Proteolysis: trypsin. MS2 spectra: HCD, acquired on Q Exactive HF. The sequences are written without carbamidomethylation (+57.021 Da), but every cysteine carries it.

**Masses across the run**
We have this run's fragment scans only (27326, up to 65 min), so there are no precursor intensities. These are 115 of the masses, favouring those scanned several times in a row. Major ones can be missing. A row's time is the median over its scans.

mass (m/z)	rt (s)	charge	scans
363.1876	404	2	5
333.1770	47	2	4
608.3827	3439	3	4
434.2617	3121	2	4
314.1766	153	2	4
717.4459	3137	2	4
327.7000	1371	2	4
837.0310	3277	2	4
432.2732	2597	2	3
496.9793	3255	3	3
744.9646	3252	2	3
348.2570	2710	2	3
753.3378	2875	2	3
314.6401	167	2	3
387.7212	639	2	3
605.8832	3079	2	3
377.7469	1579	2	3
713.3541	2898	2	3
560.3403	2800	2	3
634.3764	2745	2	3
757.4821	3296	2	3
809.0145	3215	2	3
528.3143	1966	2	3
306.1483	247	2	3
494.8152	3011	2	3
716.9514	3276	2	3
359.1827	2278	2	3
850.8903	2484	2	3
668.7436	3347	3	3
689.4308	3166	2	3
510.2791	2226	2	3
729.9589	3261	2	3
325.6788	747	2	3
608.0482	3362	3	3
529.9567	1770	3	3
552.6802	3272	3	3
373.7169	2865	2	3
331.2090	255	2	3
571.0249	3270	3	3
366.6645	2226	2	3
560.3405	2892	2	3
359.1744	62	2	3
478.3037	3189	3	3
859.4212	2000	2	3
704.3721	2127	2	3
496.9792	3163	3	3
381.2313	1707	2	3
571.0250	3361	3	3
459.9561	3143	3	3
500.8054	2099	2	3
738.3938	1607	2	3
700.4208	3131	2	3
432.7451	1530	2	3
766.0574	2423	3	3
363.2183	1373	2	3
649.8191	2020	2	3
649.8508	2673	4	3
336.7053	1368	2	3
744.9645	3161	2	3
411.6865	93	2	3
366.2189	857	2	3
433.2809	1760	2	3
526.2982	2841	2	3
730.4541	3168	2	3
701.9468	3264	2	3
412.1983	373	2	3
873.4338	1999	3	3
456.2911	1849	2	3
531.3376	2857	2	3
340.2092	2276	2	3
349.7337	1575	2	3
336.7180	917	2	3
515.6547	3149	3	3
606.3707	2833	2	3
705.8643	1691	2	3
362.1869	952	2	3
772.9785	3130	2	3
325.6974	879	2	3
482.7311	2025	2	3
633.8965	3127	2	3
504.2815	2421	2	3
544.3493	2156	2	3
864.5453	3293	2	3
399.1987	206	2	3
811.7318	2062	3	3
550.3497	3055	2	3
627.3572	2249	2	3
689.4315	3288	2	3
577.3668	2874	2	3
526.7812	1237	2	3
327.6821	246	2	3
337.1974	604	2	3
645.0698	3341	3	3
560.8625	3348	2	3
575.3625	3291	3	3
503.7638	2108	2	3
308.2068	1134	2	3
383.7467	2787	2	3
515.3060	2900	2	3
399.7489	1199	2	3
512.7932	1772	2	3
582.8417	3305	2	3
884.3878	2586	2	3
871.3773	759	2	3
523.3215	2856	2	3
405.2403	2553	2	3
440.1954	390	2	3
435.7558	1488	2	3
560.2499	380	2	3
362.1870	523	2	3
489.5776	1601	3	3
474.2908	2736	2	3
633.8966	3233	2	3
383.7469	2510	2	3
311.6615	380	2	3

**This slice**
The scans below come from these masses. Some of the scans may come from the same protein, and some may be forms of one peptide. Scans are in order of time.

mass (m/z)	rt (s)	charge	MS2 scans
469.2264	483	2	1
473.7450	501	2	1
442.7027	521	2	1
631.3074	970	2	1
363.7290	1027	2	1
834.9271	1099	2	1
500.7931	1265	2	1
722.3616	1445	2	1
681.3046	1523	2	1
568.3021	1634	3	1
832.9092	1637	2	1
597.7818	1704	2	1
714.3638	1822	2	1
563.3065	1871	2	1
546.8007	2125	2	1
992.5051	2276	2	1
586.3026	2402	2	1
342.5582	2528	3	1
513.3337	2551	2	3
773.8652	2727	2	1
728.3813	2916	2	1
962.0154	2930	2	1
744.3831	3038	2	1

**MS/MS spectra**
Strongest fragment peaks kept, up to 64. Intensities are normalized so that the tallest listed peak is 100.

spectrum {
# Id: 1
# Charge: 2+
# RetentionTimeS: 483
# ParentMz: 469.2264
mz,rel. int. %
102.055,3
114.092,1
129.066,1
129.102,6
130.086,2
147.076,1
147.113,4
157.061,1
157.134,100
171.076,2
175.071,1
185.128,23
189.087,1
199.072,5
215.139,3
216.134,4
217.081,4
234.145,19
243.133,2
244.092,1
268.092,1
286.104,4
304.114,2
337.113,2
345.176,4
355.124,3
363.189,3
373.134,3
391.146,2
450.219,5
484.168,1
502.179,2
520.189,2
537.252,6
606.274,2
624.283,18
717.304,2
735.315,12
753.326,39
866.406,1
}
Peak identities: 147.113 [y1 +K]; 234.145 [y2 +S]; 363.189 [y3 +E]; 450.219 [y4 +S]; 537.252 [y5 +S]; 624.283 [y6 +S]; 753.326 [y7 +E]; 866.406 [y8 +I]; 185.128 [b2 +AI]; 129.102 [y1-H2O]; 130.086 [y1-NH3]; 216.134 [y2-H2O]; 345.176 [y3-H2O]; 606.274 [y6-H2O]; 735.315 [y7-H2O]; 157.134 [a2]; 147.076 [int. SS-CO]; 157.061 [int. SS-H2O]; 175.071 [int. SS]; 189.087 [int. ES-CO]; 199.072 [int. ES-H2O]; 215.139 [int. IE-CO]; 217.081 [int. ES]; 243.133 [int. IE]; 286.104 [int. ESS-H2O]; 304.114 [int. ESS]; 391.146 [int. ESSS]; 102.055 [imm. E]
Top hit: AIESSSESK
Certainty: firm, 99%
Also possible: none in contention

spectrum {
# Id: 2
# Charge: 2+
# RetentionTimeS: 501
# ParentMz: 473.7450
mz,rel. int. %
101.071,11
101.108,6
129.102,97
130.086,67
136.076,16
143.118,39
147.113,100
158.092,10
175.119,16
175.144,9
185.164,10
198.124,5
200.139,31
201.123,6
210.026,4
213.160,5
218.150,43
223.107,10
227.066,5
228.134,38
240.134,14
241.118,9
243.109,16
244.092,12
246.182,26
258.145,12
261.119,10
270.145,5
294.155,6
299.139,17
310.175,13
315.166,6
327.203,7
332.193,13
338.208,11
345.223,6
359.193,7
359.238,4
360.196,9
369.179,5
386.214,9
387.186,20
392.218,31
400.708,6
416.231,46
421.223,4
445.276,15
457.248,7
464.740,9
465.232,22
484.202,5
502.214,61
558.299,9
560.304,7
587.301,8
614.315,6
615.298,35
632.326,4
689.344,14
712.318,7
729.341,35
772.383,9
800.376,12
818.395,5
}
Peak identities: no assignments
Top hit: unidentified

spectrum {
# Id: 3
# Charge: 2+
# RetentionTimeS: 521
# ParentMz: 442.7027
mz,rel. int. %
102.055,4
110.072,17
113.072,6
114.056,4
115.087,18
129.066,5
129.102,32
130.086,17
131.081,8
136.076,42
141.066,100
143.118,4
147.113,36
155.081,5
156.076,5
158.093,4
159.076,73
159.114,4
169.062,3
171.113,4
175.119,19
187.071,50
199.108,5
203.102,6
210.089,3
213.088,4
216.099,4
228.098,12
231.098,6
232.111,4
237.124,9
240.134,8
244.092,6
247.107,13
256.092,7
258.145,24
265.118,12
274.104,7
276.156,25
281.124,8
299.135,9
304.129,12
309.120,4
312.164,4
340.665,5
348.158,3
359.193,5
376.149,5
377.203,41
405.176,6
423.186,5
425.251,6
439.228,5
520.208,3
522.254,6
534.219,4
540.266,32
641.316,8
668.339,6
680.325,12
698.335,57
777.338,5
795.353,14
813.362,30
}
Peak identities: 147.113 [y1 +K]; 276.156 [y2 +E]; 377.203 [y3 +T]; 540.266 [y4 +Y]; 641.316 [y5 +T]; 698.335 [y6 +G]; 813.362 [y7 +D]; 187.071 [b2 +AD]; 244.092 [b3 +G]; 129.102 [y1-H2O]; 130.086 [y1-NH3]; 258.145 [y2-H2O]; 359.193 [y3-H2O]; 522.254 [y4-H2O]; 680.325 [y6-H2O]; 340.665 [y6-H2O 2+]; 795.353 [y7-H2O]; 169.062 [b2-H2O]; 159.076 [a2]; 216.099 [a3]; 203.102 [int. TE-CO]; 213.088 [int. TE-H2O]; 231.098 [int. TE]; 237.124 [int. TY-CO]; 247.107 [int. TY-H2O]; 256.092 [int. DGT-H2O]; 265.118 [int. TY]; 274.104 [int. DGT]; 423.186 [int. GTYT]; 102.055 [imm. E]; 136.076 [imm. Y]
Top hit: ADGTYTEK
Certainty: firm, 99%
Also possible: none in contention

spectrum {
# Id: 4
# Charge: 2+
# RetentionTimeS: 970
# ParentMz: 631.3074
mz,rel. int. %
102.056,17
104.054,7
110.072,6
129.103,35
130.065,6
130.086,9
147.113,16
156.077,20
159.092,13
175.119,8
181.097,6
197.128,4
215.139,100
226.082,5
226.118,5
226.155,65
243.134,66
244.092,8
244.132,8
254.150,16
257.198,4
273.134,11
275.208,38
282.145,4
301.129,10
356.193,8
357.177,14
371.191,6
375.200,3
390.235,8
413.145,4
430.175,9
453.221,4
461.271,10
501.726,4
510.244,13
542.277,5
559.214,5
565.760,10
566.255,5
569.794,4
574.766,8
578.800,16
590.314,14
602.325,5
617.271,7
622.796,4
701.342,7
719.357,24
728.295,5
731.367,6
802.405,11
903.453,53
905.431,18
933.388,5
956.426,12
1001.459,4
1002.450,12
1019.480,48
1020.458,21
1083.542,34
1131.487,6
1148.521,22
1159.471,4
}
Peak identities: 147.113 [y1 +K]; 275.208 [y2 +K]; 390.235 [y3 +D]; 461.271 [y4 +A]; 590.314 [y5 +E]; 719.357 [y6 +E]; 905.431 [y7 +W]; 453.221 [y7 2+]; 1019.480 [y8 +N]; 510.244 [y8 2+]; 1148.521 [y9 +E]; 574.766 [y9 2+]; 243.134 [b2 +IE]; 357.177 [b3 +N]; 129.103 [y1-H2O]; 130.086 [y1-NH3]; 257.198 [y2-H2O]; 701.342 [y6-H2O]; 1002.450 [y8-NH3]; 501.726 [y8-NH3 2+]; 1131.487 [y9-NH3]; 565.760 [y9-H2O 2+]; 566.255 [y9-NH3 2+]; 215.139 [a2]; 622.796 [prec-NH3 2+]; 226.082 [int. EN-H2O]; 244.092 [int. EN]; 244.132 [int. DK]; 273.134 [int. NW-CO]; 301.129 [int. NW]; 430.175 [int. ENW]; 559.214 [int. ENWE]; 102.056 [imm. E]; 159.092 [imm. W]
Top hit: IENWEEADKK
Certainty: firm, 99%
Also possible: none in contention

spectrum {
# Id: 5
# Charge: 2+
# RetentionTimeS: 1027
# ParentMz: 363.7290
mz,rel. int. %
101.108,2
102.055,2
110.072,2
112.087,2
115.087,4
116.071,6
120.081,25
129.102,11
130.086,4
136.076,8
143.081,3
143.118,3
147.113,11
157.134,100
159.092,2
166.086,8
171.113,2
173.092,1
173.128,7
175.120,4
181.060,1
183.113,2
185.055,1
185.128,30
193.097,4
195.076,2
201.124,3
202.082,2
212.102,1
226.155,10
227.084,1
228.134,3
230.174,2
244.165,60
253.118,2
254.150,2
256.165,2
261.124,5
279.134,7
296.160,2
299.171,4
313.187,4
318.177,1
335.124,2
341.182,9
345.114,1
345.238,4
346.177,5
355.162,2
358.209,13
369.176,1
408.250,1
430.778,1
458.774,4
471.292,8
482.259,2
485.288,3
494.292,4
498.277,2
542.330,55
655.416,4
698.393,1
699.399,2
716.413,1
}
Peak identities: 147.113 [y1 +K]; 244.165 [y2 +P]; 358.209 [y3 +N]; 471.292 [y4 +L]; 542.330 [y5 +A]; 655.416 [y6 +L]; 185.128 [b2 +AL]; 256.165 [b3 +A]; 129.102 [y1-H2O]; 130.086 [y1-NH3]; 226.155 [y2-H2O]; 341.182 [y3-NH3]; 157.134 [a2]; 212.102 [int. NP]; 228.134 [int. LN]; 299.171 [int. ALN]; 101.108 [imm. K]
Top hit: ALALNPK
Certainty: firm, 99%
Also possible: none in contention

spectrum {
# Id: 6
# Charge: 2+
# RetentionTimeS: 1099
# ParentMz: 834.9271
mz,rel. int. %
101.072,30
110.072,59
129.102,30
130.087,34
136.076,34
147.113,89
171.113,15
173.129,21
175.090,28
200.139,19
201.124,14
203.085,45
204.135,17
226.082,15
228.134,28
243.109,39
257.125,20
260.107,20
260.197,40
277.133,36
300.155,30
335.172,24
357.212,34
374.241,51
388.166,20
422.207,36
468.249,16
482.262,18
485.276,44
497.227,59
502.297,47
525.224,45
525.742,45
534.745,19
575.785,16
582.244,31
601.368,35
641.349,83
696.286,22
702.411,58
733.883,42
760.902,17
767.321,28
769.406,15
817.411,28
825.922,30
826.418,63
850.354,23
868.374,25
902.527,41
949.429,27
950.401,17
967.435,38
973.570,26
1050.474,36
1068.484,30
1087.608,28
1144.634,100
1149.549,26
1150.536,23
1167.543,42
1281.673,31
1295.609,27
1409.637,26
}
Peak identities: 147.113 [y1 +K]; 260.197 [y2 +L]; 374.241 [y3 +N]; 502.297 [y4 +Q]; 601.368 [y5 +V]; 702.411 [y6 +T]; 902.527 [y8 +TV]; 973.570 [y9 +A]; 1087.608 [y10 +N]; 1144.634 [y11 +G]; 1281.673 [y12 +H]; 641.349 [y12 2+]; 733.883 [y14 2+ +GQ]; 769.406 [y15 2+ +A]; 203.085 [b2 +MA]; 260.107 [b3 +G]; 388.166 [b4 +Q]; 525.224 [b5 +H]; 582.244 [b6 +G]; 696.286 [b7 +N]; 767.321 [b8 +A]; 868.374 [b9 +T]; 967.435 [b10 +V]; 1068.484 [b11 +T]; 534.745 [b11 2+]; 1167.543 [b12 +V]; 1295.609 [b13 +Q]; 1409.637 [b14 +N]; 129.102 [y1-H2O]; 130.087 [y1-NH3]; 357.212 [y3-NH3]; 485.276 [y4-NH3]; 760.902 [y15-NH3 2+]; 850.354 [b9-H2O]; 949.429 [b10-H2O]; 950.401 [b10-NH3]; 1050.474 [b11-H2O]; 525.742 [b11-H2O 2+]; 1149.549 [b12-H2O]; 1150.536 [b12-NH3]; 175.090 [a2]; 497.227 [a5]; 825.922 [prec-H2O 2+]; 826.418 [prec-NH3 2+]; 173.129 [int. TV-CO]; 200.139 [int. VQ-CO]; 201.124 [int. TV]; 228.134 [int. VQ]; 243.109 [int. QN]; 257.125 [int. AGQ]; 101.072 [imm. Q]; 110.072 [imm. H]
Top hit: MAGQHGNATVTVQNLK
Certainty: firm, 99%
Also possible: none in contention

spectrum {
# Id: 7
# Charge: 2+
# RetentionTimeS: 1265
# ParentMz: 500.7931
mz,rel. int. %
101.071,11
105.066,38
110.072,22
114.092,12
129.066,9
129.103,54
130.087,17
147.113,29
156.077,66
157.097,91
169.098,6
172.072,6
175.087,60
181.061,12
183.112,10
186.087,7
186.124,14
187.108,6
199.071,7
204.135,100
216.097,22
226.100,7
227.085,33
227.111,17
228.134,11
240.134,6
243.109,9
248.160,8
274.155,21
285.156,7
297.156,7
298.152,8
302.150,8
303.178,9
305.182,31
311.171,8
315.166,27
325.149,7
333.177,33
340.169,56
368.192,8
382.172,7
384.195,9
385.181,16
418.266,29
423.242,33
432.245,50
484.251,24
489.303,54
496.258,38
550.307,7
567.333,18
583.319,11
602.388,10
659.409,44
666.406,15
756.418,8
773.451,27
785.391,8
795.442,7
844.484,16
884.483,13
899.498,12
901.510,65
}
Peak identities: 147.113 [y1 +K]; 248.160 [y2 +T]; 305.182 [y3 +G]; 418.266 [y4 +L]; 489.303 [y5 +A]; 602.388 [y6 +I]; 659.409 [y7 +G]; 773.451 [y8 +N]; 844.484 [y9 +A]; 901.510 [y10 +G]; 157.097 [b2 +VG]; 228.134 [b3 +A]; 583.319 [b7]; 130.087 [y1-NH3]; 884.483 [y10-NH3]; 325.149 [b4-NH3]; 382.172 [b5-NH3]; 129.103 [a2]; 243.109 [int. GAN]; 285.156 [int. NGI]
Top hit: VGANGIALGTK
Certainty: firm, 99%
Also possible: none in contention

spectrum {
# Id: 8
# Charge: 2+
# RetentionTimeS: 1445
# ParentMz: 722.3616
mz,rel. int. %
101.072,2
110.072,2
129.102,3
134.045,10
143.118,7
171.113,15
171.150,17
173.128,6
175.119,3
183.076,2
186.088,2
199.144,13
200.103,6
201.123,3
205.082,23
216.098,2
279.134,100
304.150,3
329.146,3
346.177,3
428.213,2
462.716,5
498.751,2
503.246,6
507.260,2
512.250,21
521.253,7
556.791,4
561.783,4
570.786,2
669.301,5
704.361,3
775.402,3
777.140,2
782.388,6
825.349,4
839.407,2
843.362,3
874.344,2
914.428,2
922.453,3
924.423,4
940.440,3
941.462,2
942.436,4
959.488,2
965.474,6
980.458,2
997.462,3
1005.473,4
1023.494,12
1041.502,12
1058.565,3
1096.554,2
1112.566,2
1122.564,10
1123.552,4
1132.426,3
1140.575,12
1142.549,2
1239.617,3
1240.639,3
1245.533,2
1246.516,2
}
Peak identities: 134.045 [y1 +D]; 205.082 [y2 +A]; 304.150 [y3 +V]; 199.144 [b2 +VV]; 346.177 [b3 +M(ox)]; 669.301 [b6 +GEH]; 782.388 [b7 +I]; 839.407 [b8 +G]; 940.440 [b9 +T]; 1041.502 [b10 +T]; 521.253 [b10 2+]; 1140.575 [b11 +V]; 570.786 [b11 2+]; 1239.617 [b12 +V]; 922.453 [b9-H2O]; 1023.494 [b10-H2O]; 512.250 [b10-H2O 2+]; 1122.564 [b11-H2O]; 561.783 [b11-H2O 2+]; 171.150 [a2]; 143.118 [int. IG-CO]; 171.113 [int. IG]; 173.128 [int. TV-CO]; 201.123 [int. TV]; 110.072 [imm. H]
Top hit: VVM(ox)GEHIGTTVVAD
Certainty: good, 90%
Also possible: VVMGEH(ox)IGTTVVAD (speculative, 5%)
The peaks do not settle the modification site.

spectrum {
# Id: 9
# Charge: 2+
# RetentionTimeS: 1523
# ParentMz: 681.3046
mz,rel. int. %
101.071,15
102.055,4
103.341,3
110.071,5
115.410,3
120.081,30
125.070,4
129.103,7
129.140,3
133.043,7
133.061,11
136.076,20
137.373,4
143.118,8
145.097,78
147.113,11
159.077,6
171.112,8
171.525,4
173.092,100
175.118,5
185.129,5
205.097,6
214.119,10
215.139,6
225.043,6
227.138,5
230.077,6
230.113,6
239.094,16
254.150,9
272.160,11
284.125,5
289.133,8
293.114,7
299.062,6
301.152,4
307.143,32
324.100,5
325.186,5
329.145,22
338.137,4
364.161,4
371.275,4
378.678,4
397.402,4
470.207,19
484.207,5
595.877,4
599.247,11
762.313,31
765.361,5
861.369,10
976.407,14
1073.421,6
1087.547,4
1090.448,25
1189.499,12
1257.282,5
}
Peak identities: 147.113 [y1 +K]; 307.143 [y2 +C]; 470.207 [y3 +Y]; 599.247 [y4 +E]; 762.313 [y5 +Y]; 976.407 [y7 +DV]; 1090.448 [y8 +N]; 173.092 [b2 +TA]; 272.160 [b3 +V]; 129.103 [y1-H2O]; 289.133 [y2-H2O]; 1073.421 [y8-NH3]; 254.150 [b3-H2O]; 484.207 [b5-NH3]; 145.097 [a2]; 143.118 [int. AV-CO]; 171.112 [int. AV]; 214.119 [int. VN]; 230.077 [int. ND]; 293.114 [int. YE]; 324.100 [int. YC]; 329.145 [int. VND]; 102.055 [imm. E]; 133.043 [imm. C(cam)]; 136.076 [imm. Y]
Top hit: TAVNDVYEYCK
Certainty: firm, 99%
Also possible: none in contention

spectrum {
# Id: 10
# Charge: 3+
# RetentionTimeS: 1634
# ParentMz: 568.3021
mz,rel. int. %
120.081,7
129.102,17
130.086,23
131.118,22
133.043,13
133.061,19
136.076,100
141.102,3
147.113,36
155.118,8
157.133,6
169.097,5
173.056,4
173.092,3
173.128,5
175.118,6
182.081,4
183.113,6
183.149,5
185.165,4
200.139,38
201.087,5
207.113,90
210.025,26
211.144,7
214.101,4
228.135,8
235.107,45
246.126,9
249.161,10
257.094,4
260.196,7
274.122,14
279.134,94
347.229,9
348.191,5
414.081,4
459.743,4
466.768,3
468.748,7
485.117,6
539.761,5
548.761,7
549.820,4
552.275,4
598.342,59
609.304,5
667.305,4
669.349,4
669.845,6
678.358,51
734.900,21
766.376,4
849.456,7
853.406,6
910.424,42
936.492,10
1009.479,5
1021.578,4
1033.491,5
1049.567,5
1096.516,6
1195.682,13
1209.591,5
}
Peak identities: 147.113 [y1 +K]; 260.196 [y2 +I]; 347.229 [y3 +S]; 549.820 [y10 2+]; 1195.682 [y11 +P]; 598.342 [y11 2+]; 678.358 [y12 2+ +C]; 734.900 [y13 2+ +I]; 235.107 [b2 +AY]; 348.191 [b3 +I]; 129.102 [y1-H2O]; 130.086 [y1-NH3]; 669.349 [y12-H2O 2+]; 207.113 [a2]; 141.102 [int. PA-CO]; 169.097 [int. PA]; 173.092 [int. AE-CO]; 183.149 [int. PL-CO]; 201.087 [int. AE]; 211.144 [int. PL]; 246.126 [int. IC-CO]; 274.122 [int. IC]; 133.043 [imm. C(cam)]; 136.076 [imm. Y]; 669.845 [y12-H2O 2+ 13C]
Top hit: AYICPANRPLAESIK
Certainty: firm, 99%
Also possible: none in contention

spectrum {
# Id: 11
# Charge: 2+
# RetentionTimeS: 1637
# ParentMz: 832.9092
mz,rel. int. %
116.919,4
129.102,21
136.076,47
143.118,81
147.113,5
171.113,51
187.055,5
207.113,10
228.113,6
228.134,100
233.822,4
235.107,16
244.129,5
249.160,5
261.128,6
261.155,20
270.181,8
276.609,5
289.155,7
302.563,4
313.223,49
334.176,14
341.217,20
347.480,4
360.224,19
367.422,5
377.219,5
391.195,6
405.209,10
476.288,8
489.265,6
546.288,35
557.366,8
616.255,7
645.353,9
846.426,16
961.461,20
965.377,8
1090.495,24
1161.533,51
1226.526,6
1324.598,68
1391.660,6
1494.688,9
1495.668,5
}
Peak identities: 147.113 [y1 +K]; 261.155 [y2 +N]; 846.426 [y8]; 961.461 [y9 +D]; 1090.495 [y10 +E]; 1161.533 [y11 +A]; 1324.598 [y12 +Y]; 1494.688 [y14 +GI]; 171.113 [b2 +AV]; 228.134 [b3 +G]; 341.217 [b4 +I]; 129.102 [y1-H2O]; 244.129 [y2-NH3]; 143.118 [a2]; 313.223 [a4]; 207.113 [int. YA-CO]; 235.107 [int. YA]; 270.181 [int. VGI]; 334.176 [int. GIY]; 136.076 [imm. Y]
Top hit: AVGIYAEDSQVGE(me)ANK
Certainty: fair, 80%
Also possible: none in contention

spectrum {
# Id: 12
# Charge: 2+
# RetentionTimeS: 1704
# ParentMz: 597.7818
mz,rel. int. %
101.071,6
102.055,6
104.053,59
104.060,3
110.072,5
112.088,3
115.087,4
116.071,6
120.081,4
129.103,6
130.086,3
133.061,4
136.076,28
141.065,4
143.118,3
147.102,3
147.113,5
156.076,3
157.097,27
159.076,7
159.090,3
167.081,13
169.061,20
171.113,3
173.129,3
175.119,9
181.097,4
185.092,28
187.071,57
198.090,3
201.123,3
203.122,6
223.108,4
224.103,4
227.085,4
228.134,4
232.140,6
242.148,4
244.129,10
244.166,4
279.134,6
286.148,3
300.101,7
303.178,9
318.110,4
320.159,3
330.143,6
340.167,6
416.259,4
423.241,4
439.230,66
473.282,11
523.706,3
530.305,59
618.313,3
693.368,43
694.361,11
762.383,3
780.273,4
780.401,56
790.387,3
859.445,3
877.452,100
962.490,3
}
Peak identities: 175.119 [y1 +R]; 232.140 [y2 +G]; 303.178 [y3 +A]; 416.259 [y4 +L]; 473.282 [y5 +G]; 530.305 [y6 +G]; 693.368 [y7 +Y]; 780.401 [y8 +S]; 877.452 [y9 +P]; 439.230 [y9 2+]; 187.071 [b2 +EG]; 318.110 [b3 +M]; 286.148 [y3-NH3]; 762.383 [y8-H2O]; 859.445 [y9-H2O]; 169.061 [b2-H2O]; 300.101 [b3-H2O]; 102.055 [a1]; 159.076 [a2]; 143.118 [int. GL-CO]; 157.097 [int. PS-CO]; 167.081 [int. PS-H2O]; 171.113 [int. GL]; 185.092 [int. PS]; 228.134 [int. GGL]; 242.148 [int. GLA]; 104.053 [imm. M]; 112.088 [imm. R-NH3]; 136.076 [imm. Y]
Top hit: EGMPSYGGLAGR
Certainty: firm, 99%
Also possible: none in contention

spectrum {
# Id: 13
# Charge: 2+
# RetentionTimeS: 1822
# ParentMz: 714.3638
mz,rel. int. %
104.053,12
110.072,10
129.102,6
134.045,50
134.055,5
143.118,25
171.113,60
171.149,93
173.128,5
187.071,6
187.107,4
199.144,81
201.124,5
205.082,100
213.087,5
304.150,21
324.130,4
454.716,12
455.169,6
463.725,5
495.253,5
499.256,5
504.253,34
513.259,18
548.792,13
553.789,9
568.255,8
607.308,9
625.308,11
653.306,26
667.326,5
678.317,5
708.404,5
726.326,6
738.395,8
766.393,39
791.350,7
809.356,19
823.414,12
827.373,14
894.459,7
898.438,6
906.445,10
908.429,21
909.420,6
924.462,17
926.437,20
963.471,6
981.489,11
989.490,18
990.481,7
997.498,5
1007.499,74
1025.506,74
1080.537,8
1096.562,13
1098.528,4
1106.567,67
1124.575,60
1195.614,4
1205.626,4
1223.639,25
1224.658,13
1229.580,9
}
Relative to scan 8, the neutral mass is about 16.00 Da lighter. Recurring here: that scan's b2, y1, y2 and y3. Shifted by that mass: that scan's b6 to 653.306, b7 to 766.393, b8 to 823.414, b9 to 924.462, b10 to 1025.506.
Peak identities: 134.045 [y1 +D]; 205.082 [y2 +A]; 304.150 [y3 +V]; 1229.580 [y12]; 199.144 [b2 +VV]; 653.306 [b6]; 766.393 [b7 +I]; 823.414 [b8 +G]; 924.462 [b9 +T]; 1025.506 [b10 +T]; 513.259 [b10 2+]; 1124.575 [b11 +V]; 1223.639 [b12 +V]; 187.071 [y2-H2O]; 894.459 [y9-H2O]; 1080.537 [y11-H2O]; 906.445 [b9-H2O]; 1007.499 [b10-H2O]; 504.253 [b10-H2O 2+]; 1106.567 [b11-H2O]; 553.789 [b11-H2O 2+]; 1205.626 [b12-H2O]; 171.149 [a2]; 625.308 [a6]; 738.395 [a7]; 143.118 [int. IG-CO]; 171.113 [int. IG]; 173.128 [int. TV-CO]; 201.124 [int. TV]; 324.130 [int. GEH]; 455.169 [int. MGEH]; 104.053 [imm. M]; 110.072 [imm. H]
Top hit: VVMGEHIGTTVVAD
Certainty: firm, 99%
Also possible: none in contention

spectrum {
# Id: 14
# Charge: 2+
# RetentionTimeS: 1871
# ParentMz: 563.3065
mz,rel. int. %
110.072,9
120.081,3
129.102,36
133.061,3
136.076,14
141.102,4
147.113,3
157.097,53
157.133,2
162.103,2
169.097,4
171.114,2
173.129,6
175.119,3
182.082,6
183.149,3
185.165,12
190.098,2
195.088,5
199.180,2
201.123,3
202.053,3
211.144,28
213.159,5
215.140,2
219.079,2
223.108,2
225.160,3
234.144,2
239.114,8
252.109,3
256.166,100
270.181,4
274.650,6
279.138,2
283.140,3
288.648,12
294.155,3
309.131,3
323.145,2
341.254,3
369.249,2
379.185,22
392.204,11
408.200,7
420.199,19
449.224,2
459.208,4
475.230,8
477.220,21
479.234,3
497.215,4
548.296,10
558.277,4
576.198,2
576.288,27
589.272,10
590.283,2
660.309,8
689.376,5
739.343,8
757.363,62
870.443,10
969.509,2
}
Peak identities: 182.082 [y1 +Y]; 475.230 [y4 +HGV]; 589.272 [y6 +GG]; 660.309 [y7 +A]; 757.363 [y8 +P]; 379.185 [y8 2+]; 870.443 [y9 +L]; 969.509 [y10 +V]; 157.097 [b2 +GV]; 256.166 [b3 +V]; 369.249 [b4 +L]; 129.102 [a2]; 341.254 [a4]; 141.102 [int. PA-CO]; 169.097 [int. PA]; 183.149 [int. LP-CO]; 185.165 [int. VL-CO]; 195.088 [int. GH]; 211.144 [int. LP]; 213.159 [int. VL]; 252.109 [int. GGH]; 283.140 [int. PAGG]; 294.155 [int. HGV]; 309.131 [int. GGHG]; 323.145 [int. AGGH]; 420.199 [int. PAGGH]; 477.220 [int. PAGGHG]; 110.072 [imm. H]; 136.076 [imm. Y]
Top hit: GVVLPAGGHGVY
Certainty: firm, 99%
Also possible: none in contention

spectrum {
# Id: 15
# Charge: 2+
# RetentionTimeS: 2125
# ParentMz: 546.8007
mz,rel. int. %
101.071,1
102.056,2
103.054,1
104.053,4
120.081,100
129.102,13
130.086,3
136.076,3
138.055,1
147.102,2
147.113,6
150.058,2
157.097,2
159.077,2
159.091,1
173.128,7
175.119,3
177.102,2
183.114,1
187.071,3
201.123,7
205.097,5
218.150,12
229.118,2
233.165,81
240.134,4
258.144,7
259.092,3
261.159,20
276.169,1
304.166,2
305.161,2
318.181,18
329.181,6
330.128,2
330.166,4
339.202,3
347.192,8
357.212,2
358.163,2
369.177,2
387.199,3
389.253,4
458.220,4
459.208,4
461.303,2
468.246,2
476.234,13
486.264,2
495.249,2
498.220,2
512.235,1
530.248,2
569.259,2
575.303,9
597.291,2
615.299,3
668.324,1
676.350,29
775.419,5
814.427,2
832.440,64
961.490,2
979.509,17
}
Peak identities: 147.113 [y1 +K]; 218.150 [y2 +A]; 347.192 [y3 +E]; 476.234 [y4 +E]; 575.303 [y5 +V]; 676.350 [y6 +T]; 775.419 [y7 +V]; 832.440 [y8 +G]; 979.509 [y9 +F]; 261.159 [b2 +LF]; 318.181 [b3 +G]; 129.102 [y1-H2O]; 130.086 [y1-NH3]; 201.123 [y2-NH3]; 329.181 [y3-H2O]; 330.166 [y3-NH3]; 458.220 [y4-H2O]; 459.208 [y4-NH3]; 814.427 [y8-H2O]; 961.490 [y9-H2O]; 233.165 [a2]; 157.097 [int. GV]; 177.102 [int. FG-CO]; 205.097 [int. FG]; 229.118 [int. VE]; 240.134 [int. GVT-H2O]; 258.144 [int. GVT]; 259.092 [int. EE]; 304.166 [int. FGV]; 330.128 [int. EEA]; 357.212 [int. GVTV]; 358.163 [int. VEE]; 102.056 [imm. E]; 120.081 [imm. F]
Top hit: LFGVTVEEAK
Certainty: firm, 99%
Also possible: none in contention

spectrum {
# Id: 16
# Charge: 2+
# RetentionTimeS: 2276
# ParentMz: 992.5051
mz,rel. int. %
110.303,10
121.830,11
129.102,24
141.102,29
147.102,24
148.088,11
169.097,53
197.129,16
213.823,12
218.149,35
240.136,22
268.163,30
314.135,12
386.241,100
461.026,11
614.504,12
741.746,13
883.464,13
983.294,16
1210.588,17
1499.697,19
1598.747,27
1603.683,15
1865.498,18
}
Peak identities: 218.149 [y2 +AK]; 386.241 [y4 +PA]; 1210.588 [y12]; 169.097 [b2 +AP]; 1499.697 [b14]; 1598.747 [b15 +V]; 129.102 [y1-H2O]; 141.102 [a2]; 197.129 [int. VP]; 268.163 [int. VPA]; 314.135 [int. PTD]
Top hit: APTDYLLHVDSETGVPAAK
Certainty: good, 85%
Also possible: none in contention

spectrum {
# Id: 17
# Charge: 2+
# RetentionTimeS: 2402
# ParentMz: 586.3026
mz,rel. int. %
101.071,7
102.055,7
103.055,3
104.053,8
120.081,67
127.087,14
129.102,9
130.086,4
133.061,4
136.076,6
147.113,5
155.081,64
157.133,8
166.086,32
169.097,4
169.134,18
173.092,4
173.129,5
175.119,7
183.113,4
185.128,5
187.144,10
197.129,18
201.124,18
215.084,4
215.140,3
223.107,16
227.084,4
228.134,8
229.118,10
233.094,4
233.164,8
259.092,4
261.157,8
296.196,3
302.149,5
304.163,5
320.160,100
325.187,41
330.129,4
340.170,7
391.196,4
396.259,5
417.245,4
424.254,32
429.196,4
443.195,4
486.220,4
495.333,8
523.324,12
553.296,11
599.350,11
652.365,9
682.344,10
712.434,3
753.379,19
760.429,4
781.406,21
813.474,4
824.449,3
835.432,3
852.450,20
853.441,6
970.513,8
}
Peak identities: 166.086 [y1 +F]; 223.107 [y2 +G]; 320.160 [y3 +P]; 391.196 [y4 +A]; 197.129 [b2 +VP]; 296.196 [b3 +V]; 424.254 [b4 +Q]; 523.324 [b5 +V]; 652.365 [b6 +E]; 781.406 [b7 +E]; 852.450 [b8 +A]; 302.149 [y3-H2O]; 169.134 [a2]; 396.259 [a4]; 824.449 [a8]; 127.087 [int. PG-CO]; 155.081 [int. PG]; 169.097 [int. AP]; 201.124 [int. VE-CO]; 228.134 [int. VQ]; 229.118 [int. VE]; 259.092 [int. EE]; 325.187 [int. PVQ]; 330.129 [int. EEA]; 429.196 [int. VEEA]; 486.220 [int. QVEE]; 553.296 [int. PVQVE]; 682.344 [int. PVQVEE]; 101.071 [imm. Q]; 102.055 [imm. E]; 120.081 [imm. F]
Top hit: VPVQVEEAPGF
Certainty: firm, 99%
Also possible: none in contention

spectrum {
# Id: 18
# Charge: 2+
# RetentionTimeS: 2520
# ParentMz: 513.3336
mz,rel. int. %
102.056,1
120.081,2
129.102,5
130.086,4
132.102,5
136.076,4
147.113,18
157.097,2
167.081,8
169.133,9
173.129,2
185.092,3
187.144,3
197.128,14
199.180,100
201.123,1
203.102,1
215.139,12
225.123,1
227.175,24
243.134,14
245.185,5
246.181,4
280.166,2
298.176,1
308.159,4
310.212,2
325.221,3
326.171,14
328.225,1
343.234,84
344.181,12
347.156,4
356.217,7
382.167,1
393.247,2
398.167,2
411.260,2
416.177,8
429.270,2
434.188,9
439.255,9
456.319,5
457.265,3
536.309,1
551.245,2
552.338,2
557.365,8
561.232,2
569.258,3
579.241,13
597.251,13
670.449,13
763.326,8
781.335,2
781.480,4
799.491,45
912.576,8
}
Peak identities: 147.113 [y1 +K]; 246.181 [y2 +V]; 343.234 [y3 +P]; 456.319 [y4 +I]; 557.365 [y5 +T]; 670.449 [y6 +I]; 799.491 [y7 +E]; 912.576 [y8 +I]; 227.175 [b2 +II]; 356.217 [b3 +E]; 129.102 [y1-H2O]; 130.086 [y1-NH3]; 325.221 [y3-H2O]; 781.480 [y7-H2O]; 552.338 [b5-H2O]; 199.180 [a2]; 328.225 [a3]; 169.133 [int. PV-CO]; 187.144 [int. IT-CO]; 197.128 [int. PV]; 215.139 [int. IT]; 225.123 [int. IE-H2O]; 243.134 [int. IE]; 310.212 [int. IPV]; 326.171 [int. EIT-H2O]; 344.181 [int. EIT]; 411.260 [int. TIPV]; 457.265 [int. IEIT]; 102.056 [imm. E]
Top hit: IIEITIPVK
Certainty: firm, 99%
Also possible: none in contention

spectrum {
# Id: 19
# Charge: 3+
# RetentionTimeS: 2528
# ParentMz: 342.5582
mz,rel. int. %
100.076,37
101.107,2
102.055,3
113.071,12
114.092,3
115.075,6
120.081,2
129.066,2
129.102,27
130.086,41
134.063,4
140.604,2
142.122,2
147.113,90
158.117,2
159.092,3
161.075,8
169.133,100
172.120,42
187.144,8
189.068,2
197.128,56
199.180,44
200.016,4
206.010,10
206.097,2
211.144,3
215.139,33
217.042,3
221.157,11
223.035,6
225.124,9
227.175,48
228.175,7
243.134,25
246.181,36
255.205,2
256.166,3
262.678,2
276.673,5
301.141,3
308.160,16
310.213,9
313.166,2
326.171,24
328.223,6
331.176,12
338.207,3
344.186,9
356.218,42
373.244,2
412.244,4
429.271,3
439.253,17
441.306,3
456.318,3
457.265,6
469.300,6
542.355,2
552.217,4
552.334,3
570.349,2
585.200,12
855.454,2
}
The same neutral mass as scan 18, at another charge and at about the same time. The peaks in common include that scan's b2, b3, y1, y2 and y4.
Peak identities: 147.113 [y1 +K]; 246.181 [y2 +V]; 172.120 [y3 2+ +P]; 456.318 [y4 +I]; 227.175 [b2 +II]; 356.218 [b3 +E]; 469.300 [b4 +I]; 570.349 [b5 +T]; 129.102 [y1-H2O]; 130.086 [y1-NH3]; 338.207 [b3-H2O]; 552.334 [b5-H2O]; 199.180 [a2]; 328.223 [a3]; 441.306 [a4]; 542.355 [a5]; 169.133 [int. PV-CO]; 187.144 [int. IT-CO]; 197.128 [int. PV]; 211.144 [int. IP]; 215.139 [int. IT]; 225.124 [int. IE-H2O]; 243.134 [int. IE]; 310.213 [int. IPV]; 457.265 [int. IEIT]; 101.107 [imm. K]; 102.055 [imm. E]
Top hit: IIEITIPVK
Certainty: firm, 99%
Also possible: none in contention

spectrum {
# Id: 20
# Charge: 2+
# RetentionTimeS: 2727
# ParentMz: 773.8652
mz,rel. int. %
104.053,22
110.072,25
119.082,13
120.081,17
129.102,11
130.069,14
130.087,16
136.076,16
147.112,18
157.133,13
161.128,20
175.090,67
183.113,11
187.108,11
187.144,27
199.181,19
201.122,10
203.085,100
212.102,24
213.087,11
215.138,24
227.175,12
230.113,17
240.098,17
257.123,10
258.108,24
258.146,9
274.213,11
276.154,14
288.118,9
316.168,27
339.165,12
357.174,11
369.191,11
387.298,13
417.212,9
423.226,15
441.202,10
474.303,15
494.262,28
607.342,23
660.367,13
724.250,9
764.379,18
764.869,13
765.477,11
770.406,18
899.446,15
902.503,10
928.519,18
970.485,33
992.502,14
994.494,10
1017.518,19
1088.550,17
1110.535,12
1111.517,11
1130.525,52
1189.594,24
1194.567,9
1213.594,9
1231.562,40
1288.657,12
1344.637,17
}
Peak identities: 147.112 [y1 +K]; 276.154 [y2 +E]; 423.226 [y3 +F]; 494.262 [y4 +A]; 607.342 [y5 +L]; 770.406 [y6 +Y]; 899.446 [y7 +E]; 970.485 [y8 +A]; 1130.525 [y9 +C]; 1231.562 [y10 +T]; 1344.637 [y11 +L]; 203.085 [b2 +MA]; 316.168 [b3 +L]; 417.212 [b4 +T]; 129.102 [y1-H2O]; 130.087 [y1-NH3]; 258.146 [y2-H2O]; 175.090 [a2]; 764.869 [prec-H2O 2+]; 187.144 [int. LT-CO]; 215.138 [int. LT]; 104.053 [imm. M]; 120.081 [imm. F]; 136.076 [imm. Y]
Top hit: MALTCAEYLAFEK
Certainty: firm, 99%
Also possible: none in contention

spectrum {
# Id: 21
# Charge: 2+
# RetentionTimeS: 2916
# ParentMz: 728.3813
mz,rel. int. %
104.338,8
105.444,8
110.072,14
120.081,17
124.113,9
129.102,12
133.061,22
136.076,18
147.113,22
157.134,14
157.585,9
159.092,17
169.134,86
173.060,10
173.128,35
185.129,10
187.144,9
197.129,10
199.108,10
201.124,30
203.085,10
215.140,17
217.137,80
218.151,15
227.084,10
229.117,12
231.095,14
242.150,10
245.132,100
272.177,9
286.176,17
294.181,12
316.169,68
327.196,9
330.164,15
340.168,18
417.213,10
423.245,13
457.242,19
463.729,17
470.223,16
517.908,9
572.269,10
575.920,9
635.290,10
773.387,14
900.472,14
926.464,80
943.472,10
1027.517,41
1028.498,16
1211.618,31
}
Peak identities: 147.113 [y1 +K]; 294.181 [y2 +F]; 457.242 [y3 +Y]; 572.269 [y4 +D]; 926.464 [y8]; 463.729 [y8 2+]; 1027.517 [y9 +T]; 1211.618 [y11 +AI]; 245.132 [b2 +LM]; 316.169 [b3 +A]; 129.102 [y1-H2O]; 217.137 [a2]; 157.134 [int. AI-CO]; 185.129 [int. AI]; 187.144 [int. IT-CO]; 197.129 [int. IT-H2O]; 199.108 [int. TP]; 201.124 [int. ID-CO]; 203.085 [int. MA]; 215.140 [int. IT]; 229.117 [int. ID]; 286.176 [int. AIT]; 417.213 [int. MAIT]; 470.223 [int. PSGID]; 120.081 [imm. F]; 136.076 [imm. Y]
Top hit: LMAITPSGIDYFK
Certainty: firm, 99%
Also possible: none in contention

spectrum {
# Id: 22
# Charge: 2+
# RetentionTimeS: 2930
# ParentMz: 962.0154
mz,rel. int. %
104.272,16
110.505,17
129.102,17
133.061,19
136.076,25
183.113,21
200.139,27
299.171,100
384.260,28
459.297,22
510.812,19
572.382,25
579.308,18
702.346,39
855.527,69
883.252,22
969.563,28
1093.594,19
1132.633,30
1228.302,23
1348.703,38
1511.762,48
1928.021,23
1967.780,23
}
Peak identities: 459.297 [y4]; 572.382 [y5 +L]; 855.527 [y8 +PSV]; 969.563 [y9 +N]; 1132.633 [y10 +Y]; 1348.703 [y12 +DT]; 1511.762 [y13 +Y]; 299.171 [b3 +IAN]; 129.102 [y1-H2O]; 136.076 [imm. Y]
Top hit: IANLYDTYNPSVLQAIK
Certainty: firm, 99%
Also possible: none in contention

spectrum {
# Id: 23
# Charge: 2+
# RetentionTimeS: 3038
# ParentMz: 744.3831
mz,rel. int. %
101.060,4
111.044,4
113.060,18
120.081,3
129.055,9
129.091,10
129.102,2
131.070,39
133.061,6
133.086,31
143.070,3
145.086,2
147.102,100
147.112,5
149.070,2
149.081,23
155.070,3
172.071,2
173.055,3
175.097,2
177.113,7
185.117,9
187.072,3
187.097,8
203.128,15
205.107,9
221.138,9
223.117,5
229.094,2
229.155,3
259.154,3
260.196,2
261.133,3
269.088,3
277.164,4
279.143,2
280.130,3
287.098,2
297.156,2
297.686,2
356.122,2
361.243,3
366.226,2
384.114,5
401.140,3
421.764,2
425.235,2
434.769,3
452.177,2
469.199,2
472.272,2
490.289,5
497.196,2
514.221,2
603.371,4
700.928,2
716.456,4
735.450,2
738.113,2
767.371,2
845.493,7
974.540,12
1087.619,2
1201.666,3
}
Peak identities: 147.112 [y1 +K]; 260.196 [y2 +L]; 361.243 [y3 +T]; 490.289 [y4 +E]; 603.371 [y5 +I]; 716.456 [y6 +L]; 845.493 [y7 +E]; 974.540 [y8 +E]; 1087.619 [y9 +L]; 1201.666 [y10 +N]; 173.055 [b2 +DG]; 287.098 [b3 +N]; 401.140 [b4 +N]; 514.221 [b5 +L]; 129.102 [y1-H2O]; 472.272 [y4-H2O]; 269.088 [b3-H2O]; 384.114 [b4-NH3]; 497.196 [b5-NH3]
Top hit: DGNNLEELIETLK
Certainty: firm, 99%
Also possible: none in contention

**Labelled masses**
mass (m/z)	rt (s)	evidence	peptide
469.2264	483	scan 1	AIESSSESK
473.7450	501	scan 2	no label
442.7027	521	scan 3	ADGTYTEK
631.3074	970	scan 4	IENWEEADKK
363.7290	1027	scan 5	ALALNPK
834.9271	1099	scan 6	MAGQHGNATVTVQNLK
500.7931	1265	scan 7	VGANGIALGTK
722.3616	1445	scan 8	VVM(ox)GEHIGTTVVAD (site uncertain)
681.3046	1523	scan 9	TAVNDVYEYCK
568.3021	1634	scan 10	AYICPANRPLAESIK
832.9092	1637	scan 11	AVGIYAEDSQVGE(me)ANK (uncertain)
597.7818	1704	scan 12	EGMPSYGGLAGR
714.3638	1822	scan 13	VVMGEHIGTTVVAD
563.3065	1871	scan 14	GVVLPAGGHGVY
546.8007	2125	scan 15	LFGVTVEEAK
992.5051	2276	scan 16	APTDYLLHVDSETGVPAAK
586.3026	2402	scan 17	VPVQVEEAPGF
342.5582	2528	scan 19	IIEITIPVK
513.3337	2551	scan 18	IIEITIPVK
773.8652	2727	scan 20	MALTCAEYLAFEK
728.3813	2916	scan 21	LMAITPSGIDYFK
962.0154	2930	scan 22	IANLYDTYNPSVLQAIK
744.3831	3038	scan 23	DGNNLEELIETLK